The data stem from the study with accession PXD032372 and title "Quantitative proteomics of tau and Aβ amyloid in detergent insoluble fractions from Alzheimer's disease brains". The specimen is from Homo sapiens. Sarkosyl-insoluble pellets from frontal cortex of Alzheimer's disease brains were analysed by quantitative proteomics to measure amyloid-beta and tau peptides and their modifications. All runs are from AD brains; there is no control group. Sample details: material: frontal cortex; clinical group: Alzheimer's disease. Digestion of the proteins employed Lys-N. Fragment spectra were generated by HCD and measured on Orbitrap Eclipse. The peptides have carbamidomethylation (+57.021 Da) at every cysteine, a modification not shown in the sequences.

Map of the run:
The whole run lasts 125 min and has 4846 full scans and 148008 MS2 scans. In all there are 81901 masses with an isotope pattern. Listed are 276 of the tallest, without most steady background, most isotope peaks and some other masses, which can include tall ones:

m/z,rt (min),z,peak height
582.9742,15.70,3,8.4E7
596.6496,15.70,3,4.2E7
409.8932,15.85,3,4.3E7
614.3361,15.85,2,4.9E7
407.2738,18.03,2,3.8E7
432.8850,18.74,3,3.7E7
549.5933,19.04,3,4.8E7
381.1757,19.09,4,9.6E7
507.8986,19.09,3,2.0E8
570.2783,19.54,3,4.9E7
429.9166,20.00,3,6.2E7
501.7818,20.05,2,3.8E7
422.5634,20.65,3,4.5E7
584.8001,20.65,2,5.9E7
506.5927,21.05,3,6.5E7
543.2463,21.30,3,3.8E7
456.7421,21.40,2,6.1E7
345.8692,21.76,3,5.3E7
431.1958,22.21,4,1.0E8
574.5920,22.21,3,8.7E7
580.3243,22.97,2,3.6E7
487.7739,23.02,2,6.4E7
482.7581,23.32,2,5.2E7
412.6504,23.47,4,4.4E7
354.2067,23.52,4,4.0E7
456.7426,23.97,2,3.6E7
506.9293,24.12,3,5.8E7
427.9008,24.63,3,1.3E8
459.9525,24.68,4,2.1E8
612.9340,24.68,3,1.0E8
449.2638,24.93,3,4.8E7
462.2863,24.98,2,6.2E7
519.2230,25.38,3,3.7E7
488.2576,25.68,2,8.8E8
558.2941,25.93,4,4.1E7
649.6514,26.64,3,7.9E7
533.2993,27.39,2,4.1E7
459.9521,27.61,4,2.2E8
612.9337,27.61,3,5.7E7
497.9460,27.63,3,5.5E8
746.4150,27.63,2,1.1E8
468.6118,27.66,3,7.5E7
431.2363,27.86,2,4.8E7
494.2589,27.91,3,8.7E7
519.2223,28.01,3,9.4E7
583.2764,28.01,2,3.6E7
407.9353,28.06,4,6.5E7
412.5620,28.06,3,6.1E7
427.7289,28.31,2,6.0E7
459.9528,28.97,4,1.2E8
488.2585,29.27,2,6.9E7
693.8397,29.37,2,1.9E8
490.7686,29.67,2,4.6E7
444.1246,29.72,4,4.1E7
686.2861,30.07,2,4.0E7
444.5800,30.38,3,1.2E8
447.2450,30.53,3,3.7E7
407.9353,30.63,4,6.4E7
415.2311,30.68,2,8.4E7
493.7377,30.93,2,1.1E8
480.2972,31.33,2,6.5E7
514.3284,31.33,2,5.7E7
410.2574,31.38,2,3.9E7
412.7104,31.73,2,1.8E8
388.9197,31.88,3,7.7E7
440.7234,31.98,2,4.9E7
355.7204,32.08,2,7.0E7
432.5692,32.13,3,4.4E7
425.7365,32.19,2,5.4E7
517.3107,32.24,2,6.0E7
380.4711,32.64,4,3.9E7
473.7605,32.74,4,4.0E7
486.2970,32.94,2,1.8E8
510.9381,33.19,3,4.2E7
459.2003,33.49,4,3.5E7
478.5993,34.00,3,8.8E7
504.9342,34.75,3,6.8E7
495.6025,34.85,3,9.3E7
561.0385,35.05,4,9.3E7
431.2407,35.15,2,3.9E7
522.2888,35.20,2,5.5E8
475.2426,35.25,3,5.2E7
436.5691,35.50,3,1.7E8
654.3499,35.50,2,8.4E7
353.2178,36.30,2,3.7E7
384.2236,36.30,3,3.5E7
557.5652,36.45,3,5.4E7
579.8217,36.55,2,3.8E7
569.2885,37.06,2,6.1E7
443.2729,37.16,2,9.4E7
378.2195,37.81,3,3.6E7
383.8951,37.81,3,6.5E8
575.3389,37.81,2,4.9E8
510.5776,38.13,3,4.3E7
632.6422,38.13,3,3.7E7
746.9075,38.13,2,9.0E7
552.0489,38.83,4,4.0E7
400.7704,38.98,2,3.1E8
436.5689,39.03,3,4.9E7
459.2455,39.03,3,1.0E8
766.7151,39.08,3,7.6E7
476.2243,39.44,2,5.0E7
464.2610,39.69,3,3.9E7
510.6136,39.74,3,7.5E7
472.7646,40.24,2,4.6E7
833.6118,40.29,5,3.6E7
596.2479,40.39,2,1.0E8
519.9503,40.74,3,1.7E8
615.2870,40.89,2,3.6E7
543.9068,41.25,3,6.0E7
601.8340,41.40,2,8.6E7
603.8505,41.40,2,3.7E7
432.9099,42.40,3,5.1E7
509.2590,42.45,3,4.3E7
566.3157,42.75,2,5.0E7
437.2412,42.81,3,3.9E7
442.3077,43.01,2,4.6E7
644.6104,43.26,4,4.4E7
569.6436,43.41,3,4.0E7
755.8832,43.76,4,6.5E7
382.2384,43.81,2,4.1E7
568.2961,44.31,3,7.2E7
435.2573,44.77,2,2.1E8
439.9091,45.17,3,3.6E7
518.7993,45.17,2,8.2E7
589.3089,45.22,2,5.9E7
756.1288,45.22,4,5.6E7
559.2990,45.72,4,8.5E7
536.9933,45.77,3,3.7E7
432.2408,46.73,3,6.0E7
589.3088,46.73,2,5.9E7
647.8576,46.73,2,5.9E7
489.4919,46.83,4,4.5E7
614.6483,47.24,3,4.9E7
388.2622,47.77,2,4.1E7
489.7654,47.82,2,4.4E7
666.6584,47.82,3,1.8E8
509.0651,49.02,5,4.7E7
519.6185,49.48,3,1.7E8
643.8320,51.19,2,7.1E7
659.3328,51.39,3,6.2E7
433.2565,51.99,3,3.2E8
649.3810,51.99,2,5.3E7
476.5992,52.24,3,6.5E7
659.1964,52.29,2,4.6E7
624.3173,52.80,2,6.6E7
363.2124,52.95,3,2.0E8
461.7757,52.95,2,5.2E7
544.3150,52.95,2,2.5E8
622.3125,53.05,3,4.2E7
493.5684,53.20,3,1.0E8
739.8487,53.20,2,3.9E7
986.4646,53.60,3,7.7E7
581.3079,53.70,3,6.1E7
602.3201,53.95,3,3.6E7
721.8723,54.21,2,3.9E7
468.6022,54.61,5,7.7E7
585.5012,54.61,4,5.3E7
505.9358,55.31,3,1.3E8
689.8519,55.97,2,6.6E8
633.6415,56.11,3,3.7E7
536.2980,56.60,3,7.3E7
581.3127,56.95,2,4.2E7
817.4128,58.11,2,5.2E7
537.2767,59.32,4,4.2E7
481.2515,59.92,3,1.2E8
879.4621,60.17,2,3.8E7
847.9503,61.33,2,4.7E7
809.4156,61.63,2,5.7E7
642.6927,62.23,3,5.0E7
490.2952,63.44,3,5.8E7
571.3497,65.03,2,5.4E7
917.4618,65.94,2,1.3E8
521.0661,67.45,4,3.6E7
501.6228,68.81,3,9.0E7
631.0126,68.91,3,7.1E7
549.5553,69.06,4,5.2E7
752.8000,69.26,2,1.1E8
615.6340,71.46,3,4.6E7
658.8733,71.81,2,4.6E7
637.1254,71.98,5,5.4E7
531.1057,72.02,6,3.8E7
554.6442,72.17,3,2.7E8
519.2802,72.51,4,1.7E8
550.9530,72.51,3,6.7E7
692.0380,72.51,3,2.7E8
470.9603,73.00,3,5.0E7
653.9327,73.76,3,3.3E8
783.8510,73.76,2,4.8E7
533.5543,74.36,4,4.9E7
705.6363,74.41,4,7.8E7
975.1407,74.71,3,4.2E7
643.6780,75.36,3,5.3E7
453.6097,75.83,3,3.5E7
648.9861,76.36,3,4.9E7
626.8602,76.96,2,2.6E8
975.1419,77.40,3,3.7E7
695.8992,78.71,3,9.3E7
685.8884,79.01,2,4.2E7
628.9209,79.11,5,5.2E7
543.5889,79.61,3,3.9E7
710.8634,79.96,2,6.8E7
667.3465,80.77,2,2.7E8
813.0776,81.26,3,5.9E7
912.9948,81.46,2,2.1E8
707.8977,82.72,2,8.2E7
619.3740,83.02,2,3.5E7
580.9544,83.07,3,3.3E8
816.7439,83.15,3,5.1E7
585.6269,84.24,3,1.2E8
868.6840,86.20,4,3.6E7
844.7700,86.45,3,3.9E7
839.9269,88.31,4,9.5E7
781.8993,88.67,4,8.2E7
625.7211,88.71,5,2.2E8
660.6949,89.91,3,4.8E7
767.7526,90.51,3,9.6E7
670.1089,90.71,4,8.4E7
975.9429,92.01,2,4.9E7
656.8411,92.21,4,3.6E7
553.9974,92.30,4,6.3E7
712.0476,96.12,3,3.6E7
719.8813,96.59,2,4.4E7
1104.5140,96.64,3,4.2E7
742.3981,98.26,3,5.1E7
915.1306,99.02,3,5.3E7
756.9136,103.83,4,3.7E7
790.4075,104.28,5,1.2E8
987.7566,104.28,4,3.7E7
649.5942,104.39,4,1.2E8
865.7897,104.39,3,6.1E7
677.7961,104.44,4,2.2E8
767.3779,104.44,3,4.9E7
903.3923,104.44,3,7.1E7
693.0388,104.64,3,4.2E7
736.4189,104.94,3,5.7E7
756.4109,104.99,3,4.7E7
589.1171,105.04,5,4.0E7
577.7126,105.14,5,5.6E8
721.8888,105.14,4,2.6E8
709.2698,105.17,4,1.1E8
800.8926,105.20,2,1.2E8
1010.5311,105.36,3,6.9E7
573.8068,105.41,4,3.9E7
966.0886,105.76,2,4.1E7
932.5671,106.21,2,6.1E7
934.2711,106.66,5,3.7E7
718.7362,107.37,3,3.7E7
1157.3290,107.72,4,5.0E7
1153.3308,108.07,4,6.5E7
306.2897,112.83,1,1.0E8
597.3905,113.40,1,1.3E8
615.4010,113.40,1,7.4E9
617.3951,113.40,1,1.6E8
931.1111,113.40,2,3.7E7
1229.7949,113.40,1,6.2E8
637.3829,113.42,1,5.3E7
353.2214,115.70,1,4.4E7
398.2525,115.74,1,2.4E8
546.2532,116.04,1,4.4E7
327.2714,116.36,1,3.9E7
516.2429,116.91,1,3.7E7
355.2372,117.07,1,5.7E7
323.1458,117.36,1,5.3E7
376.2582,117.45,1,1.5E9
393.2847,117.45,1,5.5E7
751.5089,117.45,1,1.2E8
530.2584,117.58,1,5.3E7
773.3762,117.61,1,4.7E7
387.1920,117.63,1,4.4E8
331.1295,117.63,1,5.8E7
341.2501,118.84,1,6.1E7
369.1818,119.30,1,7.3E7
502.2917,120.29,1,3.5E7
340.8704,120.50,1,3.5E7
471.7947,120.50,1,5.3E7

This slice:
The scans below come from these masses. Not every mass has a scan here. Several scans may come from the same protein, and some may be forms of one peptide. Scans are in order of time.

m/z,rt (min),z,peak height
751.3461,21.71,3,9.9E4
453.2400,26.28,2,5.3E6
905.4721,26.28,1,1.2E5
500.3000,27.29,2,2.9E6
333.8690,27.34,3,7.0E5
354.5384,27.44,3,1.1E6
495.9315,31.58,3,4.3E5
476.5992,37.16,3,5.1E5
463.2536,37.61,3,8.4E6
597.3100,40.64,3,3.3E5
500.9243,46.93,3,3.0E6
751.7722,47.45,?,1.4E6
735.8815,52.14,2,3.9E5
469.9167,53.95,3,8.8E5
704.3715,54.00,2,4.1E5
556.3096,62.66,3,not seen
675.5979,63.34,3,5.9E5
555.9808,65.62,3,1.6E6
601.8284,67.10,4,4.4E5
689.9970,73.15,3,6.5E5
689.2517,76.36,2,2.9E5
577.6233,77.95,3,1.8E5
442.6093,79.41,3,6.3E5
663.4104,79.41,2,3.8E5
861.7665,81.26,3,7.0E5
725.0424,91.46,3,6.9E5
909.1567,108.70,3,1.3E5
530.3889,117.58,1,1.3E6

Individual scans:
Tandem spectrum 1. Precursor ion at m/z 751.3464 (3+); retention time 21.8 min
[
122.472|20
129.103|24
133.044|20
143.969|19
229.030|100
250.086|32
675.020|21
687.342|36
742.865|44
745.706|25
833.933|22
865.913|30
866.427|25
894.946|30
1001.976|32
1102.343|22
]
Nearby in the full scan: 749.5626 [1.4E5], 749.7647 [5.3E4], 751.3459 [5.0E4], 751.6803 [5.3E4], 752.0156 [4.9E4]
Peptide: KRSPEEKQEM[Oxidation]LQTEGSQCA (toss-up, 60%)
Protein: V-type proton ATPase subunit H (ATP6V1H, Q9UI12), if the peptide is right
Matched peaks:
y_2 +CA	250.086
b_14^2+	865.913
b_17^2+ +GSQ	1001.976
C(cam) immonium	133.044

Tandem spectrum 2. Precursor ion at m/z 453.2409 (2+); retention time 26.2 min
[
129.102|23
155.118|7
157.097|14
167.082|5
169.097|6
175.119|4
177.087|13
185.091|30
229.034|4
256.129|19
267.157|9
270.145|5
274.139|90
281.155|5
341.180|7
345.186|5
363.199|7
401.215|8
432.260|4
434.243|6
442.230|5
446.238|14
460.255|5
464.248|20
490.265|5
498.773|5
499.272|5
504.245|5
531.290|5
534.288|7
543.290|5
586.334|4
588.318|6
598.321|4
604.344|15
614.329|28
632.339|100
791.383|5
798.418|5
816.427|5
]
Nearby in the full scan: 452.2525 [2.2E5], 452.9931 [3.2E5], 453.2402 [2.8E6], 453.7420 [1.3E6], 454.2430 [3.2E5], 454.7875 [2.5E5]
Peptide: KYATPAPSA (near certain, 99%)
Protein: Dihydropyrimidinase-related protein 1 (CRMP1, Q14194)
Matched peaks:
y_2 +SA	177.087
y_3 +P	274.139
y_5 +PA	442.230
b_3 +KYA	363.199
b_4 +T	464.248
b_5^2+ +P	281.155
b_6 +A	632.339
b_8 +PS	816.427
y_3-H2O	256.129
b_3-H2O	345.186
b_4-H2O	446.238
b_5-H2O	543.290
b_6-H2O	614.329
b_8-H2O	798.418
a_6	604.344
int(PS-CO)	157.097
int(PS-H2O)	167.082
int(PA)	169.097
int(PS)	185.091
int(ATP)	270.145
int(ATPA)	341.180

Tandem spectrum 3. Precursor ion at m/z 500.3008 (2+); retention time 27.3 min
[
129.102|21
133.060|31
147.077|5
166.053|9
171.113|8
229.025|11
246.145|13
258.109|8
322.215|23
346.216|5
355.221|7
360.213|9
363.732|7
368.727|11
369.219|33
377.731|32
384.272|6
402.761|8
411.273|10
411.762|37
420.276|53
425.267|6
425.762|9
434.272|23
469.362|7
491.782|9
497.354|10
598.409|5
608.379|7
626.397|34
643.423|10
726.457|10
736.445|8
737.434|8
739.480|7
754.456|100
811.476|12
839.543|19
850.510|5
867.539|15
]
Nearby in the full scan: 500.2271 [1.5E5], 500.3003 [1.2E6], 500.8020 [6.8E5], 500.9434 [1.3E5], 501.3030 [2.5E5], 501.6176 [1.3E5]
Peptide: KRVIEQLGG (near certain, 99%)
Protein: V-type proton ATPase subunit H (ATP6V1H, Q9UI12)
Matched peaks:
y_2 +GG	133.060
y_3 +L	246.145
b_3 +KRV	384.272
b_4 +I	497.354
b_5 +E	626.397
b_6 +Q	754.456
b_6^2+	377.731
b_7 +L	867.539
b_7^2+	434.272
b_6-H2O	736.445
b_6-NH3	737.434
b_6-H2O^2+	368.727
b_6-NH3^2+	369.219
b_7-NH3	850.510
b_7-H2O^2+	425.267
b_7-NH3^2+	425.762
a_4	469.362
a_6	726.457
a_7	839.543
p-NH3^2+	491.782
int(LG)	171.113
int(EQ)	258.109

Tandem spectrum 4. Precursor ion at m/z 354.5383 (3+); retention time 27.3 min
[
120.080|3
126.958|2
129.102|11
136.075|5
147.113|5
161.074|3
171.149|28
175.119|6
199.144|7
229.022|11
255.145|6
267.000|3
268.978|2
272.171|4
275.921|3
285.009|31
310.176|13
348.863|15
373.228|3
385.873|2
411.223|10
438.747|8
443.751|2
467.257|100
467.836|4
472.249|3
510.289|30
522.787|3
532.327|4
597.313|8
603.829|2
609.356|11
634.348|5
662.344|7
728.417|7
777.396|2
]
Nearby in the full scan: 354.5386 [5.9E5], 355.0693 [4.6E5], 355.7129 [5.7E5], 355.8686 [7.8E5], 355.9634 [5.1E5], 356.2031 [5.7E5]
Peptide: KGMGRFIPR (near certain, 99%)
Protein: Dihydropyrimidinase-related protein 1 (CRMP1, Q14194)
Matched peaks:
y_1 +R	175.119
y_2 +P	272.171
y_4 +FI	532.327
y_6^2+ +GR	373.228
y_7^2+ +M	438.747
y_8^2+ +G	467.257
y_2-NH3	255.145
y_6-NH3	728.417
p-NH3^3+	348.863
F immonium	120.080

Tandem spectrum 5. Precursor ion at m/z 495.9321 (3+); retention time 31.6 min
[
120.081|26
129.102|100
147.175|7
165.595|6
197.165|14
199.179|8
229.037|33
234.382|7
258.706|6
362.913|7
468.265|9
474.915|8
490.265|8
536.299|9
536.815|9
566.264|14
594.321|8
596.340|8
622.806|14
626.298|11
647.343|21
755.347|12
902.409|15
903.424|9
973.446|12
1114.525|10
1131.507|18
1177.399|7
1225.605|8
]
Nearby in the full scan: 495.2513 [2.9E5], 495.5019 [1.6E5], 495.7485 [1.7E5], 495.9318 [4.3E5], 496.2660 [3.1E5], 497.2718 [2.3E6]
Peptide: KIISAAFEERHNA (near certain, 99%)
Protein: Vacuolar protein sorting-associated protein 33A (VPS33A, Q96AX1)
Matched peaks:
y_5	626.298
y_6 +E	755.347
y_7 +F	902.409
y_8 +A	973.446
y_10 +SA	1131.507
y_10^2+	566.264
y_11^2+ +I	622.806
p-NH3^3+	490.265
F immonium	120.081

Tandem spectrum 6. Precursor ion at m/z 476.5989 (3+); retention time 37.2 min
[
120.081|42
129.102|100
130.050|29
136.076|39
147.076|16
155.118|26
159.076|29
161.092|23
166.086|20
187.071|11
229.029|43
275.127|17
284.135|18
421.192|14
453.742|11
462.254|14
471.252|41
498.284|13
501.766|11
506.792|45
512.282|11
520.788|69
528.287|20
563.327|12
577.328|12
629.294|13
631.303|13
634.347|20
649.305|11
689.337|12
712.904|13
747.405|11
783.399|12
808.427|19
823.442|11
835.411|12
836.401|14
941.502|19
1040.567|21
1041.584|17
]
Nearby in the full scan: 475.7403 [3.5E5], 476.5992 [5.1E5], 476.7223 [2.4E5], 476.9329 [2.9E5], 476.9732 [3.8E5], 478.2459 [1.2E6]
Peptide: KGPLKNTSDVINAA (very likely, 90%)
Protein: Catenin alpha-2 (CTNNA2, P26232)
Matched peaks:
y_2 +AA	161.092
y_7	689.337
b_9	941.502
b_9^2+	471.252
b_10 +V	1040.567
b_10^2+	520.788
b_11^2+ +I	577.328
b_12^2+ +N	634.347
b_9-H2O^2+	462.254
b_10-NH3^2+	512.282

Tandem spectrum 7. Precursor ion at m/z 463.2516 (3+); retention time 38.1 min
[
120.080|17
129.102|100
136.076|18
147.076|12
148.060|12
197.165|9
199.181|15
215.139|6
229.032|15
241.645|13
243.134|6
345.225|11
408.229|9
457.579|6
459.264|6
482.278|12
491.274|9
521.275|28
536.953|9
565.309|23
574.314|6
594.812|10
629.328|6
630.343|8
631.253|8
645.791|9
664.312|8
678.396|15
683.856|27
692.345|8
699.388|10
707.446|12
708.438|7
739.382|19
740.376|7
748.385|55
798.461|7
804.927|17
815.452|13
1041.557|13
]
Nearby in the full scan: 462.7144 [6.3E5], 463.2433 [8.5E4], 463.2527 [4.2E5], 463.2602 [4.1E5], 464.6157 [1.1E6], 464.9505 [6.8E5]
Peptide: KAFPEHLYQRV (near certain, 99%)
Protein: Dihydropyrimidinase-related protein 1 (CRMP1, Q14194)
Matched peaks:
y_4	565.309
y_5 +L	678.396
y_6 +H	815.452
y_6^2+	408.229
y_8 +PE	1041.557
y_8^2+	521.275
y_9^2+ +F	594.812
b_6-H2O	692.345
p-NH3^3+	457.579
F immonium	120.080
Y immonium	136.076

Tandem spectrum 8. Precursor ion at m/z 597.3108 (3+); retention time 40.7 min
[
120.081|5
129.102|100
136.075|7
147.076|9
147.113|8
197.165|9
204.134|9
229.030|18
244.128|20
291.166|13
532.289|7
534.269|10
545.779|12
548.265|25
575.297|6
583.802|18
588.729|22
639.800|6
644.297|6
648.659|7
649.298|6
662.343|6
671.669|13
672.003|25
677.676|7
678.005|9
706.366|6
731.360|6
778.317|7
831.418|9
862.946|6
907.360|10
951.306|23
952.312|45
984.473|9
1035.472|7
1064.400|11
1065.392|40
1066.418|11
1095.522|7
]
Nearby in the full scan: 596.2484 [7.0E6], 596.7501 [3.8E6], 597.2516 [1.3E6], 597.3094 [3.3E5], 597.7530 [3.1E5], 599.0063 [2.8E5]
Peptide: KSLLALEKEEEEERS (very likely, 90%)
Protein: Disheveled-associated activator of morphogenesis 1 (DAAM1, Q9Y4D1)
Matched peaks:
y_6	778.317
y_7 +E	907.360
y_8 +K	1035.472
y_12^2+	731.360
y_14^2+ +SL	831.418

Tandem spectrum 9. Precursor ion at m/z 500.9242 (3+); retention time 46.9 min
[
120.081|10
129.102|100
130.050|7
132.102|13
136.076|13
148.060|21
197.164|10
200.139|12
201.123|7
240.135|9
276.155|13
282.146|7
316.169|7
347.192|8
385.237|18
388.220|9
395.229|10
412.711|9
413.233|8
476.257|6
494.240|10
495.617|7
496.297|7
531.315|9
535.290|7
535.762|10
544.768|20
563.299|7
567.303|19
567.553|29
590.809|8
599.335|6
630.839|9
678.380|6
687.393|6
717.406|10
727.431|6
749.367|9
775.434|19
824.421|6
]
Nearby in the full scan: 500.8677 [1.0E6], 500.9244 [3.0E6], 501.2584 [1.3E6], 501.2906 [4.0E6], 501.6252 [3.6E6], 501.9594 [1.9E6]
Peptide: KRPNPCAYTPPSL (very likely, 90%)
Protein: Protein phosphatase 1 regulatory subunit 1B (PPP1R1B, Q9UD71)
Matched peaks:
y_1 +L	132.102
y_4 +PPS	413.233
b_4	496.297
b_7 +PCA	824.421
b_7^2+	412.711
b_8^2+ +Y	494.240
b_9^2+ +T	544.768
y_2-H2O	201.123
y_4-H2O	395.229
b_9-H2O^2+	535.762
int(PPS)	282.146
Y immonium	136.076
Another precursor seems to contribute: KIEVEKPFAIAKE [z=3] - y_1 148.060, y_2 276.155, y_3 347.192, y_5 531.315, b_5 599.335, y_6 678.380, b_6 727.431, y_7 775.434

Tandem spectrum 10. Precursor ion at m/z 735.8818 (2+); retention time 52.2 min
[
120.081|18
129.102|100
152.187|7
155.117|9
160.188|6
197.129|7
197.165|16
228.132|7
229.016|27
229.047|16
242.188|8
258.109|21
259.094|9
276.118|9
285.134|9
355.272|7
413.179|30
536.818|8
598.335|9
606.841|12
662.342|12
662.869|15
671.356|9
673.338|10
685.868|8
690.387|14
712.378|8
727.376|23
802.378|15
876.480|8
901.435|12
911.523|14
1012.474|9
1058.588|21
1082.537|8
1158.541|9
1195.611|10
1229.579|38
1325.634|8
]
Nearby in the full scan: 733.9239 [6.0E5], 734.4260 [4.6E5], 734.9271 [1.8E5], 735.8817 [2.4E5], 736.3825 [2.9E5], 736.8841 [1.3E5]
Peptide: KIAEQVEIFHQE (near certain, 99%)
Protein: Catenin alpha-2 (CTNNA2, P26232)
Matched peaks:
y_2 +QE	276.118
y_3 +H	413.179
y_5 +IF	673.338
y_6 +E	802.378
y_7 +V	901.435
y_9 +EQ	1158.541
y_10 +A	1229.579
b_2 +KI	242.188
b_8	911.523
b_9 +F	1058.588
b_10^2+ +H	598.335
y_2-H2O	258.109
y_2-NH3	259.094
y_8-NH3	1012.474
y_11-NH3	1325.634
p-NH3^2+	727.376
int(FH)	285.134
F immonium	120.081

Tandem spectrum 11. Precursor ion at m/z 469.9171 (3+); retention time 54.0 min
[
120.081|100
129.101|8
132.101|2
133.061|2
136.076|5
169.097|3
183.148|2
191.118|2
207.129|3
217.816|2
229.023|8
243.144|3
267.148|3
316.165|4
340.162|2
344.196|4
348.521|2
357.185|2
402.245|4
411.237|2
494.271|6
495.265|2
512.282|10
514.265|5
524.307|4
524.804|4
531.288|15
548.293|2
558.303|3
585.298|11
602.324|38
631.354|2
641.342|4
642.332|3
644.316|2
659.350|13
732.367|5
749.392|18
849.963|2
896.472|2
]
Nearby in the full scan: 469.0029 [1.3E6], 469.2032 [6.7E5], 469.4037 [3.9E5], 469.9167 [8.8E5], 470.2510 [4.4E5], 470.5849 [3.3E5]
Peptide: KNTPAFFAERLN (near certain, 99%)
Protein: Annexin A11 (ANXA11, P50995)
Matched peaks:
y_1 +N	133.061
y_3 +RL	402.245
y_4 +E	531.288
y_5 +A	602.324
y_6 +F	749.392
b_2 +KN	243.144
b_3 +T	344.196
b_5 +PA	512.282
b_6 +F	659.350
y_4-NH3	514.265
y_5-NH3	585.298
y_6-NH3	732.367
b_5-H2O	494.271
b_6-H2O	641.342
a_6	631.354
int(PA)	169.097
int(PAF)	316.165
int(AER)	357.185
F immonium	120.081

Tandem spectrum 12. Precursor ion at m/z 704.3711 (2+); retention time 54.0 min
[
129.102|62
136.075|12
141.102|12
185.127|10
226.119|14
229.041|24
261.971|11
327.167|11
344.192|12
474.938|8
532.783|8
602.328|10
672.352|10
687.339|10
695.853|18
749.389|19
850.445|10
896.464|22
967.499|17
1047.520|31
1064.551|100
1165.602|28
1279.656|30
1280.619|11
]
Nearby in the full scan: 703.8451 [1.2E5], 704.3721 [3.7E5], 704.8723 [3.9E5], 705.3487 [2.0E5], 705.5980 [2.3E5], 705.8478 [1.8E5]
Same neutral mass as scan 11, at another charge and at about the same time. Recurring here: that scan's b_3, y_5 and y_6.
Peptide: KNTPAFFAERLN (near certain, 99%)
Protein: Annexin A11 (ANXA11, P50995)
Matched peaks:
y_5	602.328
y_6 +F	749.389
y_7 +F	896.464
y_8 +A	967.499
y_9 +P	1064.551
y_9^2+	532.783
y_10 +T	1165.602
y_11 +N	1279.656
b_3 +KNT	344.192
y_9-NH3	1047.520
b_2-NH3	226.119
b_3-NH3	327.167
p-NH3^2+	695.853

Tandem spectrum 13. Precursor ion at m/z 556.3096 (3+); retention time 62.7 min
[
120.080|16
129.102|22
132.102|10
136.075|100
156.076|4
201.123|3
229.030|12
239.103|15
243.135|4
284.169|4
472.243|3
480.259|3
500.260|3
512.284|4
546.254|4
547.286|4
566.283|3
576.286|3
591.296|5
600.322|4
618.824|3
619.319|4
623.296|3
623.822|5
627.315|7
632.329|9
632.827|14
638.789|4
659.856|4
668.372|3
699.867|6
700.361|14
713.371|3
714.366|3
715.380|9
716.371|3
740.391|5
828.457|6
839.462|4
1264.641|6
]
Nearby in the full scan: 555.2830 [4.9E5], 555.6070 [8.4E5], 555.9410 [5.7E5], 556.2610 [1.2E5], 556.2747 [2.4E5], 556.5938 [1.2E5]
Peptide: KFVGDPALVLN[Deamidated]DIHK (near certain, 98%)
Protein: Dystroglycan 1 (DAG1, Q14118)
Matched peaks:
y_2 +HK	284.169
y_4 +DI	512.284
y_5 +N[Deamidated]	627.315
y_6 +L	740.391
y_7 +V	839.462
b_5	547.286
b_7 +PA	715.380
b_8 +L	828.457
y_1-H2O	129.102
F immonium	120.080

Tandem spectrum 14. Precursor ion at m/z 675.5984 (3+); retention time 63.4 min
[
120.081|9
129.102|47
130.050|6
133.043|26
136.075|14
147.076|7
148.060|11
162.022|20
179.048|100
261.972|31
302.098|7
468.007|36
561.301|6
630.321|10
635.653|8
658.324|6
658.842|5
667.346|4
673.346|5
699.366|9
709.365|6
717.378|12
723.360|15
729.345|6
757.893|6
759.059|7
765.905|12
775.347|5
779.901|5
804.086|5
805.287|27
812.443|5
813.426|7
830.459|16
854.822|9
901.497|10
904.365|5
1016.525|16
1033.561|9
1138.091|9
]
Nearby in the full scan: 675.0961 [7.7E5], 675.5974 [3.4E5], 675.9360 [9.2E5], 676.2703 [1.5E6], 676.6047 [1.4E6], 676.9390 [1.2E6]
Peptide: unknown

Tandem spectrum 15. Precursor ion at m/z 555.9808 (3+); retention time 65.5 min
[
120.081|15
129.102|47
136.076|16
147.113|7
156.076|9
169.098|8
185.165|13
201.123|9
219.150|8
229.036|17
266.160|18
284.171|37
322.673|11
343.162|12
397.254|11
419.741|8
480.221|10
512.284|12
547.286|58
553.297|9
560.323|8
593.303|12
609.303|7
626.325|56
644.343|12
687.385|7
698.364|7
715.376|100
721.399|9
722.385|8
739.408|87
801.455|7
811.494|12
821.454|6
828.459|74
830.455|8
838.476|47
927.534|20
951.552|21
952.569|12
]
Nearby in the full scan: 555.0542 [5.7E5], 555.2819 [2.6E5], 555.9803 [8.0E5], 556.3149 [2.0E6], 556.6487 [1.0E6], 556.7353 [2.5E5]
Compared with scan 13, the neutral mass is about 0.99 Da lighter. Recurring here: that scan's b_5, b_7, b_8, y_2 and y_4. Shifted by that mass: scan 13's y_5 to 626.325, y_6 to 739.408, y_7 to 838.476.
Peptide: KFVGDPALVLNDIHK (near certain, 99%)
Protein: Dystroglycan 1 (DAG1, Q14118)
Matched peaks:
y_1 +K	147.113
y_2 +H	284.171
y_3 +I	397.254
y_4 +D	512.284
y_5 +N	626.325
y_6 +L	739.408
y_7 +V	838.476
y_7^2+	419.741
y_8 +L	951.552
y_10^2+ +PA	560.323
b_5	547.286
b_6 +P	644.343
b_6^2+	322.673
b_7 +A	715.376
b_8 +L	828.459
b_9 +V	927.534
y_1-H2O	129.102
y_2-H2O	266.160
y_5-NH3	609.303
y_6-H2O	721.399
y_6-NH3	722.385
y_7-NH3	821.454
a_7	687.385
int(PA)	169.098
int(LND)	343.162
int(NDIH)	480.221
F immonium	120.081

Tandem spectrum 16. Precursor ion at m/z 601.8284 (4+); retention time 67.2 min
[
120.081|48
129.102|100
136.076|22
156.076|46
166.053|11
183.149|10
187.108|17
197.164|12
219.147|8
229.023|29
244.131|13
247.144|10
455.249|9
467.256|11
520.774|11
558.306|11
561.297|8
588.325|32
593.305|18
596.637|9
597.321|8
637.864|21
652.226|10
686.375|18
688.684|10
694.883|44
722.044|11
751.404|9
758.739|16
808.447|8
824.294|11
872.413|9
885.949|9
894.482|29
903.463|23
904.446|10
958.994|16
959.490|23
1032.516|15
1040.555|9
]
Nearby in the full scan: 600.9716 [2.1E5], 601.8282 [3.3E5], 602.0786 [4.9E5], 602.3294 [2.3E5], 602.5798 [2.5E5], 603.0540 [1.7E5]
Peptide: KIVFEDGNINVNKGMGRFIPR (near certain, 99%)
Protein: Dihydropyrimidinase-related protein 1 (CRMP1, Q14194)
Matched peaks:
y_8^2+	467.256
y_10^2+ +NK	588.325
y_11^2+ +V	637.864
y_12^2+ +N	694.883
y_14^2+ +NI	808.447
y_15^3+ +G	558.306
y_16^2+ +D	894.482
y_17^2+ +E	958.994
y_18^2+ +F	1032.516
y_18^3+	688.684
b_8	903.463
y_12-NH3^2+	686.375
y_16-NH3^2+	885.949
p-H2O^4+	597.321
int(VF-CO)	219.147
int(VF)	247.144
F immonium	120.081
y_17^2+ isotope	959.490

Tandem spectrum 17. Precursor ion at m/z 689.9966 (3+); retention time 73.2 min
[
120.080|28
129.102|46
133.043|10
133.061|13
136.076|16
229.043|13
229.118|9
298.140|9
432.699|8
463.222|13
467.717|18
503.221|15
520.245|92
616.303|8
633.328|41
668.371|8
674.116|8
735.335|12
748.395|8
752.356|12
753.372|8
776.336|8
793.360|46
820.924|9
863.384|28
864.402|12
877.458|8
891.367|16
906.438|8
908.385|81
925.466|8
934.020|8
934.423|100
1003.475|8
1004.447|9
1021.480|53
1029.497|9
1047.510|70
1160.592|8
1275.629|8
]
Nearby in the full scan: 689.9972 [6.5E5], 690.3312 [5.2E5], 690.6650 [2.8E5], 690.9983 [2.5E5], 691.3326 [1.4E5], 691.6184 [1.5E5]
Peptide: KGFGTDEQAIIDCLGSRSN (near certain, 99%)
Protein: Annexin A11 (ANXA11, P50995)
Matched peaks:
y_1 +N	133.061
y_4 +SRS	463.222
y_5 +G	520.245
y_6 +L	633.328
y_7 +C	793.360
y_8 +D	908.385
y_9 +I	1021.480
b_7	735.335
b_8 +Q	863.384
b_9 +A	934.423
b_9^2+	467.717
b_10 +I	1047.510
b_11 +I	1160.592
b_12 +D	1275.629
y_5-NH3	503.221
y_6-NH3	616.303
y_7-NH3	776.336
y_8-NH3	891.367
y_9-H2O	1003.475
y_9-NH3	1004.447
b_10-H2O	1029.497
int(ID)	229.118
F immonium	120.080
C(cam) immonium	133.043

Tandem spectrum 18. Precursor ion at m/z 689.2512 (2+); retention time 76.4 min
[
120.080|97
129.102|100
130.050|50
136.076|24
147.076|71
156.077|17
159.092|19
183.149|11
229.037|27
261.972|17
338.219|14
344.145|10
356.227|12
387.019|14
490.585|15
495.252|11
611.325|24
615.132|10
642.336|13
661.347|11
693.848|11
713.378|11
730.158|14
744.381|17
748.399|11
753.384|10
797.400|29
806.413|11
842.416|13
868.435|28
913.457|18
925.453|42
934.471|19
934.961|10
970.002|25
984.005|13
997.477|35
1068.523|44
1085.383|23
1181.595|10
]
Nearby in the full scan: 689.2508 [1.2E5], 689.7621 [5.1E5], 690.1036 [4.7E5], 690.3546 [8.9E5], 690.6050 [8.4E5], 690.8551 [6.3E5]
Peptide: no peptide assigned

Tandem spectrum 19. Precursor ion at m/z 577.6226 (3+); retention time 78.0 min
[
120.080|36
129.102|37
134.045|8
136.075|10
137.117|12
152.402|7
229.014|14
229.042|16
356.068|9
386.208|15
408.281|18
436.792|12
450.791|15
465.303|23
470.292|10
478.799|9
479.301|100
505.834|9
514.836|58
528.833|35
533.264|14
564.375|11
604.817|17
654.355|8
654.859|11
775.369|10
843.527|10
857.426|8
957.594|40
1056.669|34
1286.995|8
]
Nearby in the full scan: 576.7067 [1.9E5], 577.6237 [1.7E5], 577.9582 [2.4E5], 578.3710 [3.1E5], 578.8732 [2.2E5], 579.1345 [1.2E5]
Peptide: KDAAFQNVLTHVCLD (very likely, 90%)
Protein: Outer mitochondrial transmembrane helix translocase (ATAD1, Q8NBU5)
Matched peaks:
y_1 +D	134.045
y_7	857.426
b_4	386.208
b_5 +F	533.264
b_7 +QN	775.369
b_11-NH3^2+	604.817
F immonium	120.080

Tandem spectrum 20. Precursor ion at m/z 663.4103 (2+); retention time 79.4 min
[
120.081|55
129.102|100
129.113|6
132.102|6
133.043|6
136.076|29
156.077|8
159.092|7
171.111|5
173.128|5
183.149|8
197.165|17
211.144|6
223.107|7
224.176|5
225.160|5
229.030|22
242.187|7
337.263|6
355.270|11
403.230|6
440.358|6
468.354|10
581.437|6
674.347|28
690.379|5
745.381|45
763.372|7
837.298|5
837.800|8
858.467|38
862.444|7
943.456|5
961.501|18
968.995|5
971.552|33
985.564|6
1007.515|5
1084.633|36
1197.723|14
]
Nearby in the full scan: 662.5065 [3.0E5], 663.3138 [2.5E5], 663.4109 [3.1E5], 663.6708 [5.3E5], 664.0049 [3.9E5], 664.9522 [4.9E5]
Peptide: KLLLLAGVDRLD (near certain, 99%)
Protein: Protein phosphatase methylesterase 1 (PPME1, Q9Y570)
Matched peaks:
y_3 +RLD	403.230
y_6 +GVD	674.347
y_7 +A	745.381
y_8 +L	858.467
y_9 +L	971.552
y_10 +L	1084.633
y_11 +L	1197.723
b_2 +KL	242.187
b_3 +L	355.270
b_4 +L	468.354
b_5 +L	581.437
b_2-H2O	224.176
b_2-NH3	225.160
b_3-H2O	337.263
a_4	440.358
R immonium	129.113

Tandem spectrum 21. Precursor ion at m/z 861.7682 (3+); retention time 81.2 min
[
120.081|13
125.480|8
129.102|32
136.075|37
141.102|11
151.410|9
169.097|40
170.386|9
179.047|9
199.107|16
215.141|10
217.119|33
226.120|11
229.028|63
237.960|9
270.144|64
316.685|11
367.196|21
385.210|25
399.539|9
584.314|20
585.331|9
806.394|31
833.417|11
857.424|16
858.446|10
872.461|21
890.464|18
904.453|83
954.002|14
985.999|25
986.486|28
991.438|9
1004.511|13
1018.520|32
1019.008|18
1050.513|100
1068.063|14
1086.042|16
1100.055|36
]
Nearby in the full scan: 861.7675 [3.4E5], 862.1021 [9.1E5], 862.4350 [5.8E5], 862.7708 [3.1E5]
Peptide: KVFGLQGVSRGM[Oxidation]YDGPVYEVPATP (very likely, 90%)
Protein: Dihydropyrimidinase-related protein 1 (CRMP1, Q14194)
Matched peaks:
y_2 +TP	217.119
y_4 +PA	385.210
b_15^2+	806.394
b_17^2+ +PV	904.453
b_18^2+ +Y	985.999
b_19^2+ +E	1050.513
b_20^2+ +V	1100.055
y_2-H2O	199.107
y_3-H2O	270.144
y_4-H2O	367.196
int(PA-CO)	141.102
int(PA)	169.097
F immonium	120.081
Y immonium	136.075

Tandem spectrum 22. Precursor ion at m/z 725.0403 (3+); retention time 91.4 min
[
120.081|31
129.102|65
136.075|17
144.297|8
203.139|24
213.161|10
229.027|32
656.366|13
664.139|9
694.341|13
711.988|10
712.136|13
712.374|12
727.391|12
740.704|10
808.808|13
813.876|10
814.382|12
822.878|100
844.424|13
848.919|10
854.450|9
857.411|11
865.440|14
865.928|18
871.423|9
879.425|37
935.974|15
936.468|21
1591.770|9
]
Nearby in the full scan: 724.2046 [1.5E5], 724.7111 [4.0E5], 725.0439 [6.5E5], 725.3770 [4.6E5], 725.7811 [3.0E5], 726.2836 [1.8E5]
Peptide: KLDAEVAKWDDSGNDIIVLA picked at isotope +1 (very likely, 90%)
Protein: Catenin alpha-2 (CTNNA2, P26232)
Matched peaks:
y_2 +LA	203.139
b_6	656.366
b_7 +A	727.391
b_15^2+	822.878
b_16^2+ +I	879.425
b_17^2+ +I	935.974
b_15-H2O^2+	813.876
b_15-NH3^2+	814.382
b_17^2+ isotope	936.468

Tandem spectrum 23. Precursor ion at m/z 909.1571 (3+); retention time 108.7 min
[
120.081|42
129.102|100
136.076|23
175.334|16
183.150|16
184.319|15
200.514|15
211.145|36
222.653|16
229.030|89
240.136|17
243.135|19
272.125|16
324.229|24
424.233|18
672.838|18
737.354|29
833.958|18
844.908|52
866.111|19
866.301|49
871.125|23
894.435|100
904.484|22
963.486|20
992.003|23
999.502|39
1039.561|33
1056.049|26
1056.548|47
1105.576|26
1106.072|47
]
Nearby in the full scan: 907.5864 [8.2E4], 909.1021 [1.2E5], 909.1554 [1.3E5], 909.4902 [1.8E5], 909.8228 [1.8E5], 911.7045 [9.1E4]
Peptide: KAVMDHISDSFLETNVPLLVLIEAA (very likely, 90%)
Protein: Catenin alpha-2 (CTNNA2, P26232)
Matched peaks:
b_12^2+	672.838
b_13^2+ +E	737.354
b_15^2+ +TN	844.908
b_16^2+ +V	894.435
b_18^2+ +PL	999.502
b_19^2+ +L	1056.049
b_20^2+ +V	1105.576
y_3-H2O	272.125
int(PLL)	324.229
F immonium	120.081
b_19^2+ isotope	1056.548
b_20^2+ isotope	1106.072

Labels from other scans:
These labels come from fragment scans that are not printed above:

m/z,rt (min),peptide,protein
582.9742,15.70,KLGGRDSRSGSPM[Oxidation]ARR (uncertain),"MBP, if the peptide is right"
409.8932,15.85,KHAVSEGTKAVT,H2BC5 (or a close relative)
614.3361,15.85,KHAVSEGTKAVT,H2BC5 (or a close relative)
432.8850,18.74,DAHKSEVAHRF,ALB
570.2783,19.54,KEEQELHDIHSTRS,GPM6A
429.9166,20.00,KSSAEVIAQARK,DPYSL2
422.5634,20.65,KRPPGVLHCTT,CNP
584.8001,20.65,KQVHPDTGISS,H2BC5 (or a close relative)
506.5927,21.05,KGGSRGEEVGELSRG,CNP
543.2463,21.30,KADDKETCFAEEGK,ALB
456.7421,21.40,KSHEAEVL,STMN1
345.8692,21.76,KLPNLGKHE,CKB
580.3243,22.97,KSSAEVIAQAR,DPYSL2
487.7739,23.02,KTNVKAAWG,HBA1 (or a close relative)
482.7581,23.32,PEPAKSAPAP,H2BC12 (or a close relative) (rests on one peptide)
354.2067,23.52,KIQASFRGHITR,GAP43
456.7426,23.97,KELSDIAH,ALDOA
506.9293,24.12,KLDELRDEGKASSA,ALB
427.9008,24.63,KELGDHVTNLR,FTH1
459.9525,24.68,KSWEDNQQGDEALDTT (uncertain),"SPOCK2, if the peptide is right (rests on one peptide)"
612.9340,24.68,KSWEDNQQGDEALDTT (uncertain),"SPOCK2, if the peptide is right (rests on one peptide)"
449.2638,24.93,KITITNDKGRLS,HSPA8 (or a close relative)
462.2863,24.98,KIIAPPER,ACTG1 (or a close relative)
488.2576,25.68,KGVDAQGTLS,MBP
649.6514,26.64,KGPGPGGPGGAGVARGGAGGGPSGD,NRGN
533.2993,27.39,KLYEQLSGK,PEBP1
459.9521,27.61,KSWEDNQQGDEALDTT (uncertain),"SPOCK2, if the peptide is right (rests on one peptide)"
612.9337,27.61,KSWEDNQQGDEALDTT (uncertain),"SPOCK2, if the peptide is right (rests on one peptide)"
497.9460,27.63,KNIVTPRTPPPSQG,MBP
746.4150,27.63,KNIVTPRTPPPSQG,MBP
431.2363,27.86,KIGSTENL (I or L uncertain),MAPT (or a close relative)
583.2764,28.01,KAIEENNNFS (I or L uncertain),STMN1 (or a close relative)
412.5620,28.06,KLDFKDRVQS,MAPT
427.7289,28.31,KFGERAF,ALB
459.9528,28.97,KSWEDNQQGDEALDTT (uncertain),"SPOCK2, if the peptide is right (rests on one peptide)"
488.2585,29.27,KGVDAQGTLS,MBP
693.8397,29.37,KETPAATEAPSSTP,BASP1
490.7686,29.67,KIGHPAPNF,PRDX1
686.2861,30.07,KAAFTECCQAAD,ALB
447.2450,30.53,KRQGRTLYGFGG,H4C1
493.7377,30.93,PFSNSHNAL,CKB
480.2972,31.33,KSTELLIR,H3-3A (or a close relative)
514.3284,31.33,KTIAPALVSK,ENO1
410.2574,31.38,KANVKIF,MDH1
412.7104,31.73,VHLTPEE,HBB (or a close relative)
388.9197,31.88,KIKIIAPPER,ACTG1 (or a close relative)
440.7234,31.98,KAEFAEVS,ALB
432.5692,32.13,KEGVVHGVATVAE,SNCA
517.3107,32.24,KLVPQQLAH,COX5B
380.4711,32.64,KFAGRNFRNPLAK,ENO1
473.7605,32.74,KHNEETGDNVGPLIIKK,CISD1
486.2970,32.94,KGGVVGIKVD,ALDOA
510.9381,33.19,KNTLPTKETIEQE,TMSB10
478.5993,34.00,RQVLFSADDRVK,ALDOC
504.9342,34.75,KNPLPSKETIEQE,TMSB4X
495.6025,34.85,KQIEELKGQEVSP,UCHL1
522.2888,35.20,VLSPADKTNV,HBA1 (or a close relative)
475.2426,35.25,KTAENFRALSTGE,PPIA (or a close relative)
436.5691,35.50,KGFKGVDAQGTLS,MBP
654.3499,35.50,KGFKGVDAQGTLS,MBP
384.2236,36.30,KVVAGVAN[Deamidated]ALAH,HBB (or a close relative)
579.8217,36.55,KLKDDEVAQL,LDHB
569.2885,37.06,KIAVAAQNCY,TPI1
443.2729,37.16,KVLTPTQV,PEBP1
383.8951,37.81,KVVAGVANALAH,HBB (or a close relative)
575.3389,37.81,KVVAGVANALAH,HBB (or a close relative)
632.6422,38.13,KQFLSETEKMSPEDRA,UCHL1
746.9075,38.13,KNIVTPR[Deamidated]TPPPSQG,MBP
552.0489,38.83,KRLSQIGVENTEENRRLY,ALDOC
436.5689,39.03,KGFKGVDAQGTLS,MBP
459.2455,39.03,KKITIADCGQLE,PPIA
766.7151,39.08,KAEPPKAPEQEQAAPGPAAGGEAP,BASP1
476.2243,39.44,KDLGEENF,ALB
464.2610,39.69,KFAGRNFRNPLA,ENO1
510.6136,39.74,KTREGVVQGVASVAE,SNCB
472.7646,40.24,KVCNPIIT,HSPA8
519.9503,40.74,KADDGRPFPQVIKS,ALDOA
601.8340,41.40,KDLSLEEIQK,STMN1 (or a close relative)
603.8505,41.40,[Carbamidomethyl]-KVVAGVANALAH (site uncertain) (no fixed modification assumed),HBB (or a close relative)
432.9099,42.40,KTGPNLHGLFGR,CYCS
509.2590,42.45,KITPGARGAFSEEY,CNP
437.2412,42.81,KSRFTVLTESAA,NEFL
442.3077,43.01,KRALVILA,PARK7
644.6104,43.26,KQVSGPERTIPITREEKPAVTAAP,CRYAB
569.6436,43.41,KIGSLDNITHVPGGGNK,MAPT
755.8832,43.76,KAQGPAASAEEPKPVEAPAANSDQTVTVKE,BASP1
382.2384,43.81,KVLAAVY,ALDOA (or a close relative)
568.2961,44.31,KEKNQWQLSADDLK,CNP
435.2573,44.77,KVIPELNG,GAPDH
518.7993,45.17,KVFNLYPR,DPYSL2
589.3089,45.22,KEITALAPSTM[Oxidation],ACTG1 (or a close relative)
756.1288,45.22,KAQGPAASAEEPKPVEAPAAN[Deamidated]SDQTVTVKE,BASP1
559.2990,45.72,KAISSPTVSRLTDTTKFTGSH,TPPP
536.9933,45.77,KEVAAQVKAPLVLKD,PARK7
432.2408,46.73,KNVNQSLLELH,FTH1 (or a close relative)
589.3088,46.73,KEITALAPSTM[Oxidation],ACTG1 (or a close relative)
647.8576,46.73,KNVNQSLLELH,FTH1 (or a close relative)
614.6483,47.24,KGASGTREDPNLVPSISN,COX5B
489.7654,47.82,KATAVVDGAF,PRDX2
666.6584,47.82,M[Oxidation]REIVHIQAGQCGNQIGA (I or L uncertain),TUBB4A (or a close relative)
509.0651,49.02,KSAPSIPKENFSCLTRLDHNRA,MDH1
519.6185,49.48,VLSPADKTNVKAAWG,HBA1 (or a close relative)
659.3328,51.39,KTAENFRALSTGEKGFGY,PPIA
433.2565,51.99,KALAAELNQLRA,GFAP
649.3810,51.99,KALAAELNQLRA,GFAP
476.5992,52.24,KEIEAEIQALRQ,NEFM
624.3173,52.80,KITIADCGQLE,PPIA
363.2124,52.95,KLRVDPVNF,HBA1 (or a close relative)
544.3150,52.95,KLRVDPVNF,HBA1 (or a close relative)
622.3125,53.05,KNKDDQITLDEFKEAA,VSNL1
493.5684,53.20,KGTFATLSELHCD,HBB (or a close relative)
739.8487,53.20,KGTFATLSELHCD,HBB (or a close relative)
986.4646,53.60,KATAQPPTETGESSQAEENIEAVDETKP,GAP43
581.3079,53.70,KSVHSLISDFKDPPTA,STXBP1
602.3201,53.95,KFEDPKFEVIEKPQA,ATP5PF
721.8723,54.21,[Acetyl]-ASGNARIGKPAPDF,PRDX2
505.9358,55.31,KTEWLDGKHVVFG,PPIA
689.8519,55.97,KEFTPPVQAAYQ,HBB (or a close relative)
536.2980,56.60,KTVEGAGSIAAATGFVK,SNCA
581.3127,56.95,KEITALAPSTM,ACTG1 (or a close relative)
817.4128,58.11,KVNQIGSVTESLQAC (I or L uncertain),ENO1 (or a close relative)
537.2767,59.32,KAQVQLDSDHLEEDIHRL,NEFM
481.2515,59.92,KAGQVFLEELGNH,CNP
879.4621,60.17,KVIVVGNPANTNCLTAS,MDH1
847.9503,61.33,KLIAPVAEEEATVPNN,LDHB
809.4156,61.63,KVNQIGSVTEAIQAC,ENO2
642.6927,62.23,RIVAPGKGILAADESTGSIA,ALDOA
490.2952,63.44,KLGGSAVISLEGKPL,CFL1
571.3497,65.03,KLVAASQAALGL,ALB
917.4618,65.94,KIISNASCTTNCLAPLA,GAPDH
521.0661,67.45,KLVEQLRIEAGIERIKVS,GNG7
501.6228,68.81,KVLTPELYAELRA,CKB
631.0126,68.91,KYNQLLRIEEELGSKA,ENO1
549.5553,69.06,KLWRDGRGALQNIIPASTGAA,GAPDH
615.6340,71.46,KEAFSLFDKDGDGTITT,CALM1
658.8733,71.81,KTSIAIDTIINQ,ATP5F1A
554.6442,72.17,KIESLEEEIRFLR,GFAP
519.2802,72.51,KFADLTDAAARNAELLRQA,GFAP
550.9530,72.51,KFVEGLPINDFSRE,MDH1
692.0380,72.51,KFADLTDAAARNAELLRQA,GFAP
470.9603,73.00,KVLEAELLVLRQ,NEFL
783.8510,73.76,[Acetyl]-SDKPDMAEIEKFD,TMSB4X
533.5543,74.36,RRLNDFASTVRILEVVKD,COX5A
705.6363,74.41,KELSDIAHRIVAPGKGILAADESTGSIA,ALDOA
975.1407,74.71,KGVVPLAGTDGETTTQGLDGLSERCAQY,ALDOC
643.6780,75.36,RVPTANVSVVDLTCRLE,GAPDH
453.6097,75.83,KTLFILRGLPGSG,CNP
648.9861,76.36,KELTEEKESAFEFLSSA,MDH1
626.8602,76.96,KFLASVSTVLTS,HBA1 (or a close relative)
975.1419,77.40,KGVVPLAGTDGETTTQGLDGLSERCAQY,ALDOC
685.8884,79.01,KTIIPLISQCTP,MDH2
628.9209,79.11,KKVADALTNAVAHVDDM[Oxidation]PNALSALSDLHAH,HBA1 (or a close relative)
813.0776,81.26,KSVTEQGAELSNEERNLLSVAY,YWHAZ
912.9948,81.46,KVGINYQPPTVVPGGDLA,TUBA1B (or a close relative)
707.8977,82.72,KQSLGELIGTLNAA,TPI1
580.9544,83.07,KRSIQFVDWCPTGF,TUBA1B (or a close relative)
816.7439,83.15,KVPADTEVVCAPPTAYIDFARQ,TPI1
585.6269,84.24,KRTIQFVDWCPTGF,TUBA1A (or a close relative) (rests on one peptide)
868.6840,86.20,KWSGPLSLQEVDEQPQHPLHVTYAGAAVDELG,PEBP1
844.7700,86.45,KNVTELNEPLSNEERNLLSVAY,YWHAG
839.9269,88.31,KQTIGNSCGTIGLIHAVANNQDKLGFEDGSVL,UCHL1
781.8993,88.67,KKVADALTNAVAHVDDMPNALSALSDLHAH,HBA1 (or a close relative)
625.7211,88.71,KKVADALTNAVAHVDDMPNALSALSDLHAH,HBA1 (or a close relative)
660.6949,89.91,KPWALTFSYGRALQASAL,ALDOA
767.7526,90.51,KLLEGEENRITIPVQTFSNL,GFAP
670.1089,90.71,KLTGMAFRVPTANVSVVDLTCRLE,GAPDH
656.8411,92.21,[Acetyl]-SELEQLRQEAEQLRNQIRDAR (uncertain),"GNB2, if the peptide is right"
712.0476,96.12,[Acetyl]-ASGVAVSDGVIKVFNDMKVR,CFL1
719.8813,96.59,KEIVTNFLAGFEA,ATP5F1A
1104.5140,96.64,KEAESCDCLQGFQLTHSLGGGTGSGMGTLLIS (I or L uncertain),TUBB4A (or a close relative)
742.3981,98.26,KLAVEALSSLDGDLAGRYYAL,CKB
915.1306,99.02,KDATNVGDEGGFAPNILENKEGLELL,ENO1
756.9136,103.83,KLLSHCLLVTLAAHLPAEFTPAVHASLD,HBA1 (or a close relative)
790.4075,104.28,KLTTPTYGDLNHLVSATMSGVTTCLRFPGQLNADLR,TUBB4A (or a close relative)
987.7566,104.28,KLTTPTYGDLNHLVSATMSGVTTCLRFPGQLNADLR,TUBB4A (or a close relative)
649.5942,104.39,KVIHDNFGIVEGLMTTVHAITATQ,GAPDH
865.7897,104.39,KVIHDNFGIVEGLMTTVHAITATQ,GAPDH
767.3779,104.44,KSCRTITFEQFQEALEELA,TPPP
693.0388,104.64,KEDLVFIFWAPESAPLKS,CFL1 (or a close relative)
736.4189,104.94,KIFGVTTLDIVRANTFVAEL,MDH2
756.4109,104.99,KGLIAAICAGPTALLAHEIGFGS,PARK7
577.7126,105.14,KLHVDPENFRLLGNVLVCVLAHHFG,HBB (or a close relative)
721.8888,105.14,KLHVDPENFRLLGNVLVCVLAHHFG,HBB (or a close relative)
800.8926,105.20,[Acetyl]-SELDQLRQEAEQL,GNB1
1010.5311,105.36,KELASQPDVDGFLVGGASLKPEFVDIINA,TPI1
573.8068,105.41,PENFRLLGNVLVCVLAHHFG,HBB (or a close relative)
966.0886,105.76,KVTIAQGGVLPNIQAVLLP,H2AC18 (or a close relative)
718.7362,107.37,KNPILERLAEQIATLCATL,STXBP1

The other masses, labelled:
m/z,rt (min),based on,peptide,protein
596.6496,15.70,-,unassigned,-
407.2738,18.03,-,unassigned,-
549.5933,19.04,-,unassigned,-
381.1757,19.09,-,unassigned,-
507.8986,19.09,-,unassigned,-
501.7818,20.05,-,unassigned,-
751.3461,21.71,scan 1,KRSPEEKQEM[Oxidation]LQTEGSQCA (uncertain),"ATP6V1H, if the peptide is right"
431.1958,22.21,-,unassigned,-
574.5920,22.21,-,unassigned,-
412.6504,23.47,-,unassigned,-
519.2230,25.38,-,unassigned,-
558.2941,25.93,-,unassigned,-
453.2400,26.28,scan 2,KYATPAPSA,CRMP1
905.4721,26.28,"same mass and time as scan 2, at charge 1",KYATPAPSA,CRMP1
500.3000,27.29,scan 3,KRVIEQLGG,ATP6V1H
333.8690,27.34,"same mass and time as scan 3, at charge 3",KRVIEQLGG,ATP6V1H
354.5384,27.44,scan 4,KGMGRFIPR,CRMP1
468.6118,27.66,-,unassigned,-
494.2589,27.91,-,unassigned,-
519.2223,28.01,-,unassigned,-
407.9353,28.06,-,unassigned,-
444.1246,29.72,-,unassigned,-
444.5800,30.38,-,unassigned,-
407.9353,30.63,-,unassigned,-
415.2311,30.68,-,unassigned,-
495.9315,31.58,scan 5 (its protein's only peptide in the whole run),KIISAAFEERHNA,VPS33A (rests on one peptide)
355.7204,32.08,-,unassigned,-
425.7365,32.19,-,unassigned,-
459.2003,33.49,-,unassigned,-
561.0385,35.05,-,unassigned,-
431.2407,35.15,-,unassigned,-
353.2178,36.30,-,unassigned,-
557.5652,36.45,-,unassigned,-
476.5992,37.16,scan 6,KGPLKNTSDVINAA,CTNNA2
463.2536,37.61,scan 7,KAFPEHLYQRV,CRMP1
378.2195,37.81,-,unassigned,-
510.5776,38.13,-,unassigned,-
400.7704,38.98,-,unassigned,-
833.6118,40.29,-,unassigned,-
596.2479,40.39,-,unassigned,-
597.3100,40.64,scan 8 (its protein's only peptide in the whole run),KSLLALEKEEEEERS,DAAM1 (rests on one peptide)
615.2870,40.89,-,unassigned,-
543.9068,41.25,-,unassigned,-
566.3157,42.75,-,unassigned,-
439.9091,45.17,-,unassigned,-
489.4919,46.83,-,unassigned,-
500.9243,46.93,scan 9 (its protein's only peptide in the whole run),KRPNPCAYTPPSL,PPP1R1B (rests on one peptide)
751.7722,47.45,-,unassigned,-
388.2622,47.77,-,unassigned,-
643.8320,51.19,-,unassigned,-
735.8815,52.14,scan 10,KIAEQVEIFHQE,CTNNA2
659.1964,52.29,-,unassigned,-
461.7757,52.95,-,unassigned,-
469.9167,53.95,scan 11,KNTPAFFAERLN,ANXA11
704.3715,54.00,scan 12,KNTPAFFAERLN,ANXA11
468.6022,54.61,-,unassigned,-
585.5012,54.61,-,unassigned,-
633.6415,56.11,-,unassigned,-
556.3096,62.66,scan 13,KFVGDPALVLN[Deamidated]DIHK,DAG1
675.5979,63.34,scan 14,unassigned,-
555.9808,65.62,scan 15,KFVGDPALVLNDIHK,DAG1
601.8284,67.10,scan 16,KIVFEDGNINVNKGMGRFIPR,CRMP1
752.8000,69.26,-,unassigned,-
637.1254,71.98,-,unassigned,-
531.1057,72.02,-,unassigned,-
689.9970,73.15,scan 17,KGFGTDEQAIIDCLGSRSN,ANXA11
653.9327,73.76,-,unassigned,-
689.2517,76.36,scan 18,unassigned,-
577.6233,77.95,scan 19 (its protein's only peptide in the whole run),KDAAFQNVLTHVCLD,ATAD1 (rests on one peptide)
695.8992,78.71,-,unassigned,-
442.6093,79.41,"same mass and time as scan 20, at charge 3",KLLLLAGVDRLD,PPME1
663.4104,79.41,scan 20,KLLLLAGVDRLD,PPME1
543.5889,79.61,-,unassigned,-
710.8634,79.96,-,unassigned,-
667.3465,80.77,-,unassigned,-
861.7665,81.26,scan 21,KVFGLQGVSRGM[Oxidation]YDGPVYEVPATP,CRMP1
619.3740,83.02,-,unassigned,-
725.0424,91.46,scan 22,KLDAEVAKWDDSGNDIIVLA picked at isotope +1,CTNNA2
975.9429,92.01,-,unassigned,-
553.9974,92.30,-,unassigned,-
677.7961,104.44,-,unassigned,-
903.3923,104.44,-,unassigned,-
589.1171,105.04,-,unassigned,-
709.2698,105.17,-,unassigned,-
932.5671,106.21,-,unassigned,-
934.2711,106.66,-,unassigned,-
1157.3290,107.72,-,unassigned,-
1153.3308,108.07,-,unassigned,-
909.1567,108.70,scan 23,KAVMDHISDSFLETNVPLLVLIEAA,CTNNA2
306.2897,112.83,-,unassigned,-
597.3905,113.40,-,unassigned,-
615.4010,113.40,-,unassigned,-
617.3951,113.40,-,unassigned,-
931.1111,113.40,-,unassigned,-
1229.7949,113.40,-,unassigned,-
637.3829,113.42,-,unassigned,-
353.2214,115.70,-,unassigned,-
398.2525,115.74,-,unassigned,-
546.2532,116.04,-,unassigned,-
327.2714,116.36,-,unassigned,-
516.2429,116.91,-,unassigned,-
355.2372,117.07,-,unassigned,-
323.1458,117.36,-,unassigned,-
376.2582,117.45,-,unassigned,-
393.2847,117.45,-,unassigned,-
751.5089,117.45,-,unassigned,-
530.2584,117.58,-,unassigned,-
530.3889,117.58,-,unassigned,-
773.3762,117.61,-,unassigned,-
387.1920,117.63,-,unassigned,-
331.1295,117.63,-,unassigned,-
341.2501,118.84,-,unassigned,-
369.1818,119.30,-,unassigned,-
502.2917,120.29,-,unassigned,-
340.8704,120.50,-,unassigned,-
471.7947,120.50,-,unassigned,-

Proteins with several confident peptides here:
- Scans 2, 4, 7, 16 and 21: 5 peptides of Dihydropyrimidinase-related protein 1 (CRMP1, Q14194). These scans cover residues 451-482 and 487-519 of its 572 residues.
- Scans 6, 10, 22 and 23: 4 peptides of Catenin alpha-2 (CTNNA2, P26232). These scans cover residues 382-406, 682-693, 696-715 and 732-745 of its 953 residues.
- Scans 11, 12 and 17: 2 peptides of Annexin A11 (ANXA11, P50995). These scans cover residues 214-232 and 430-441 of its 505 residues.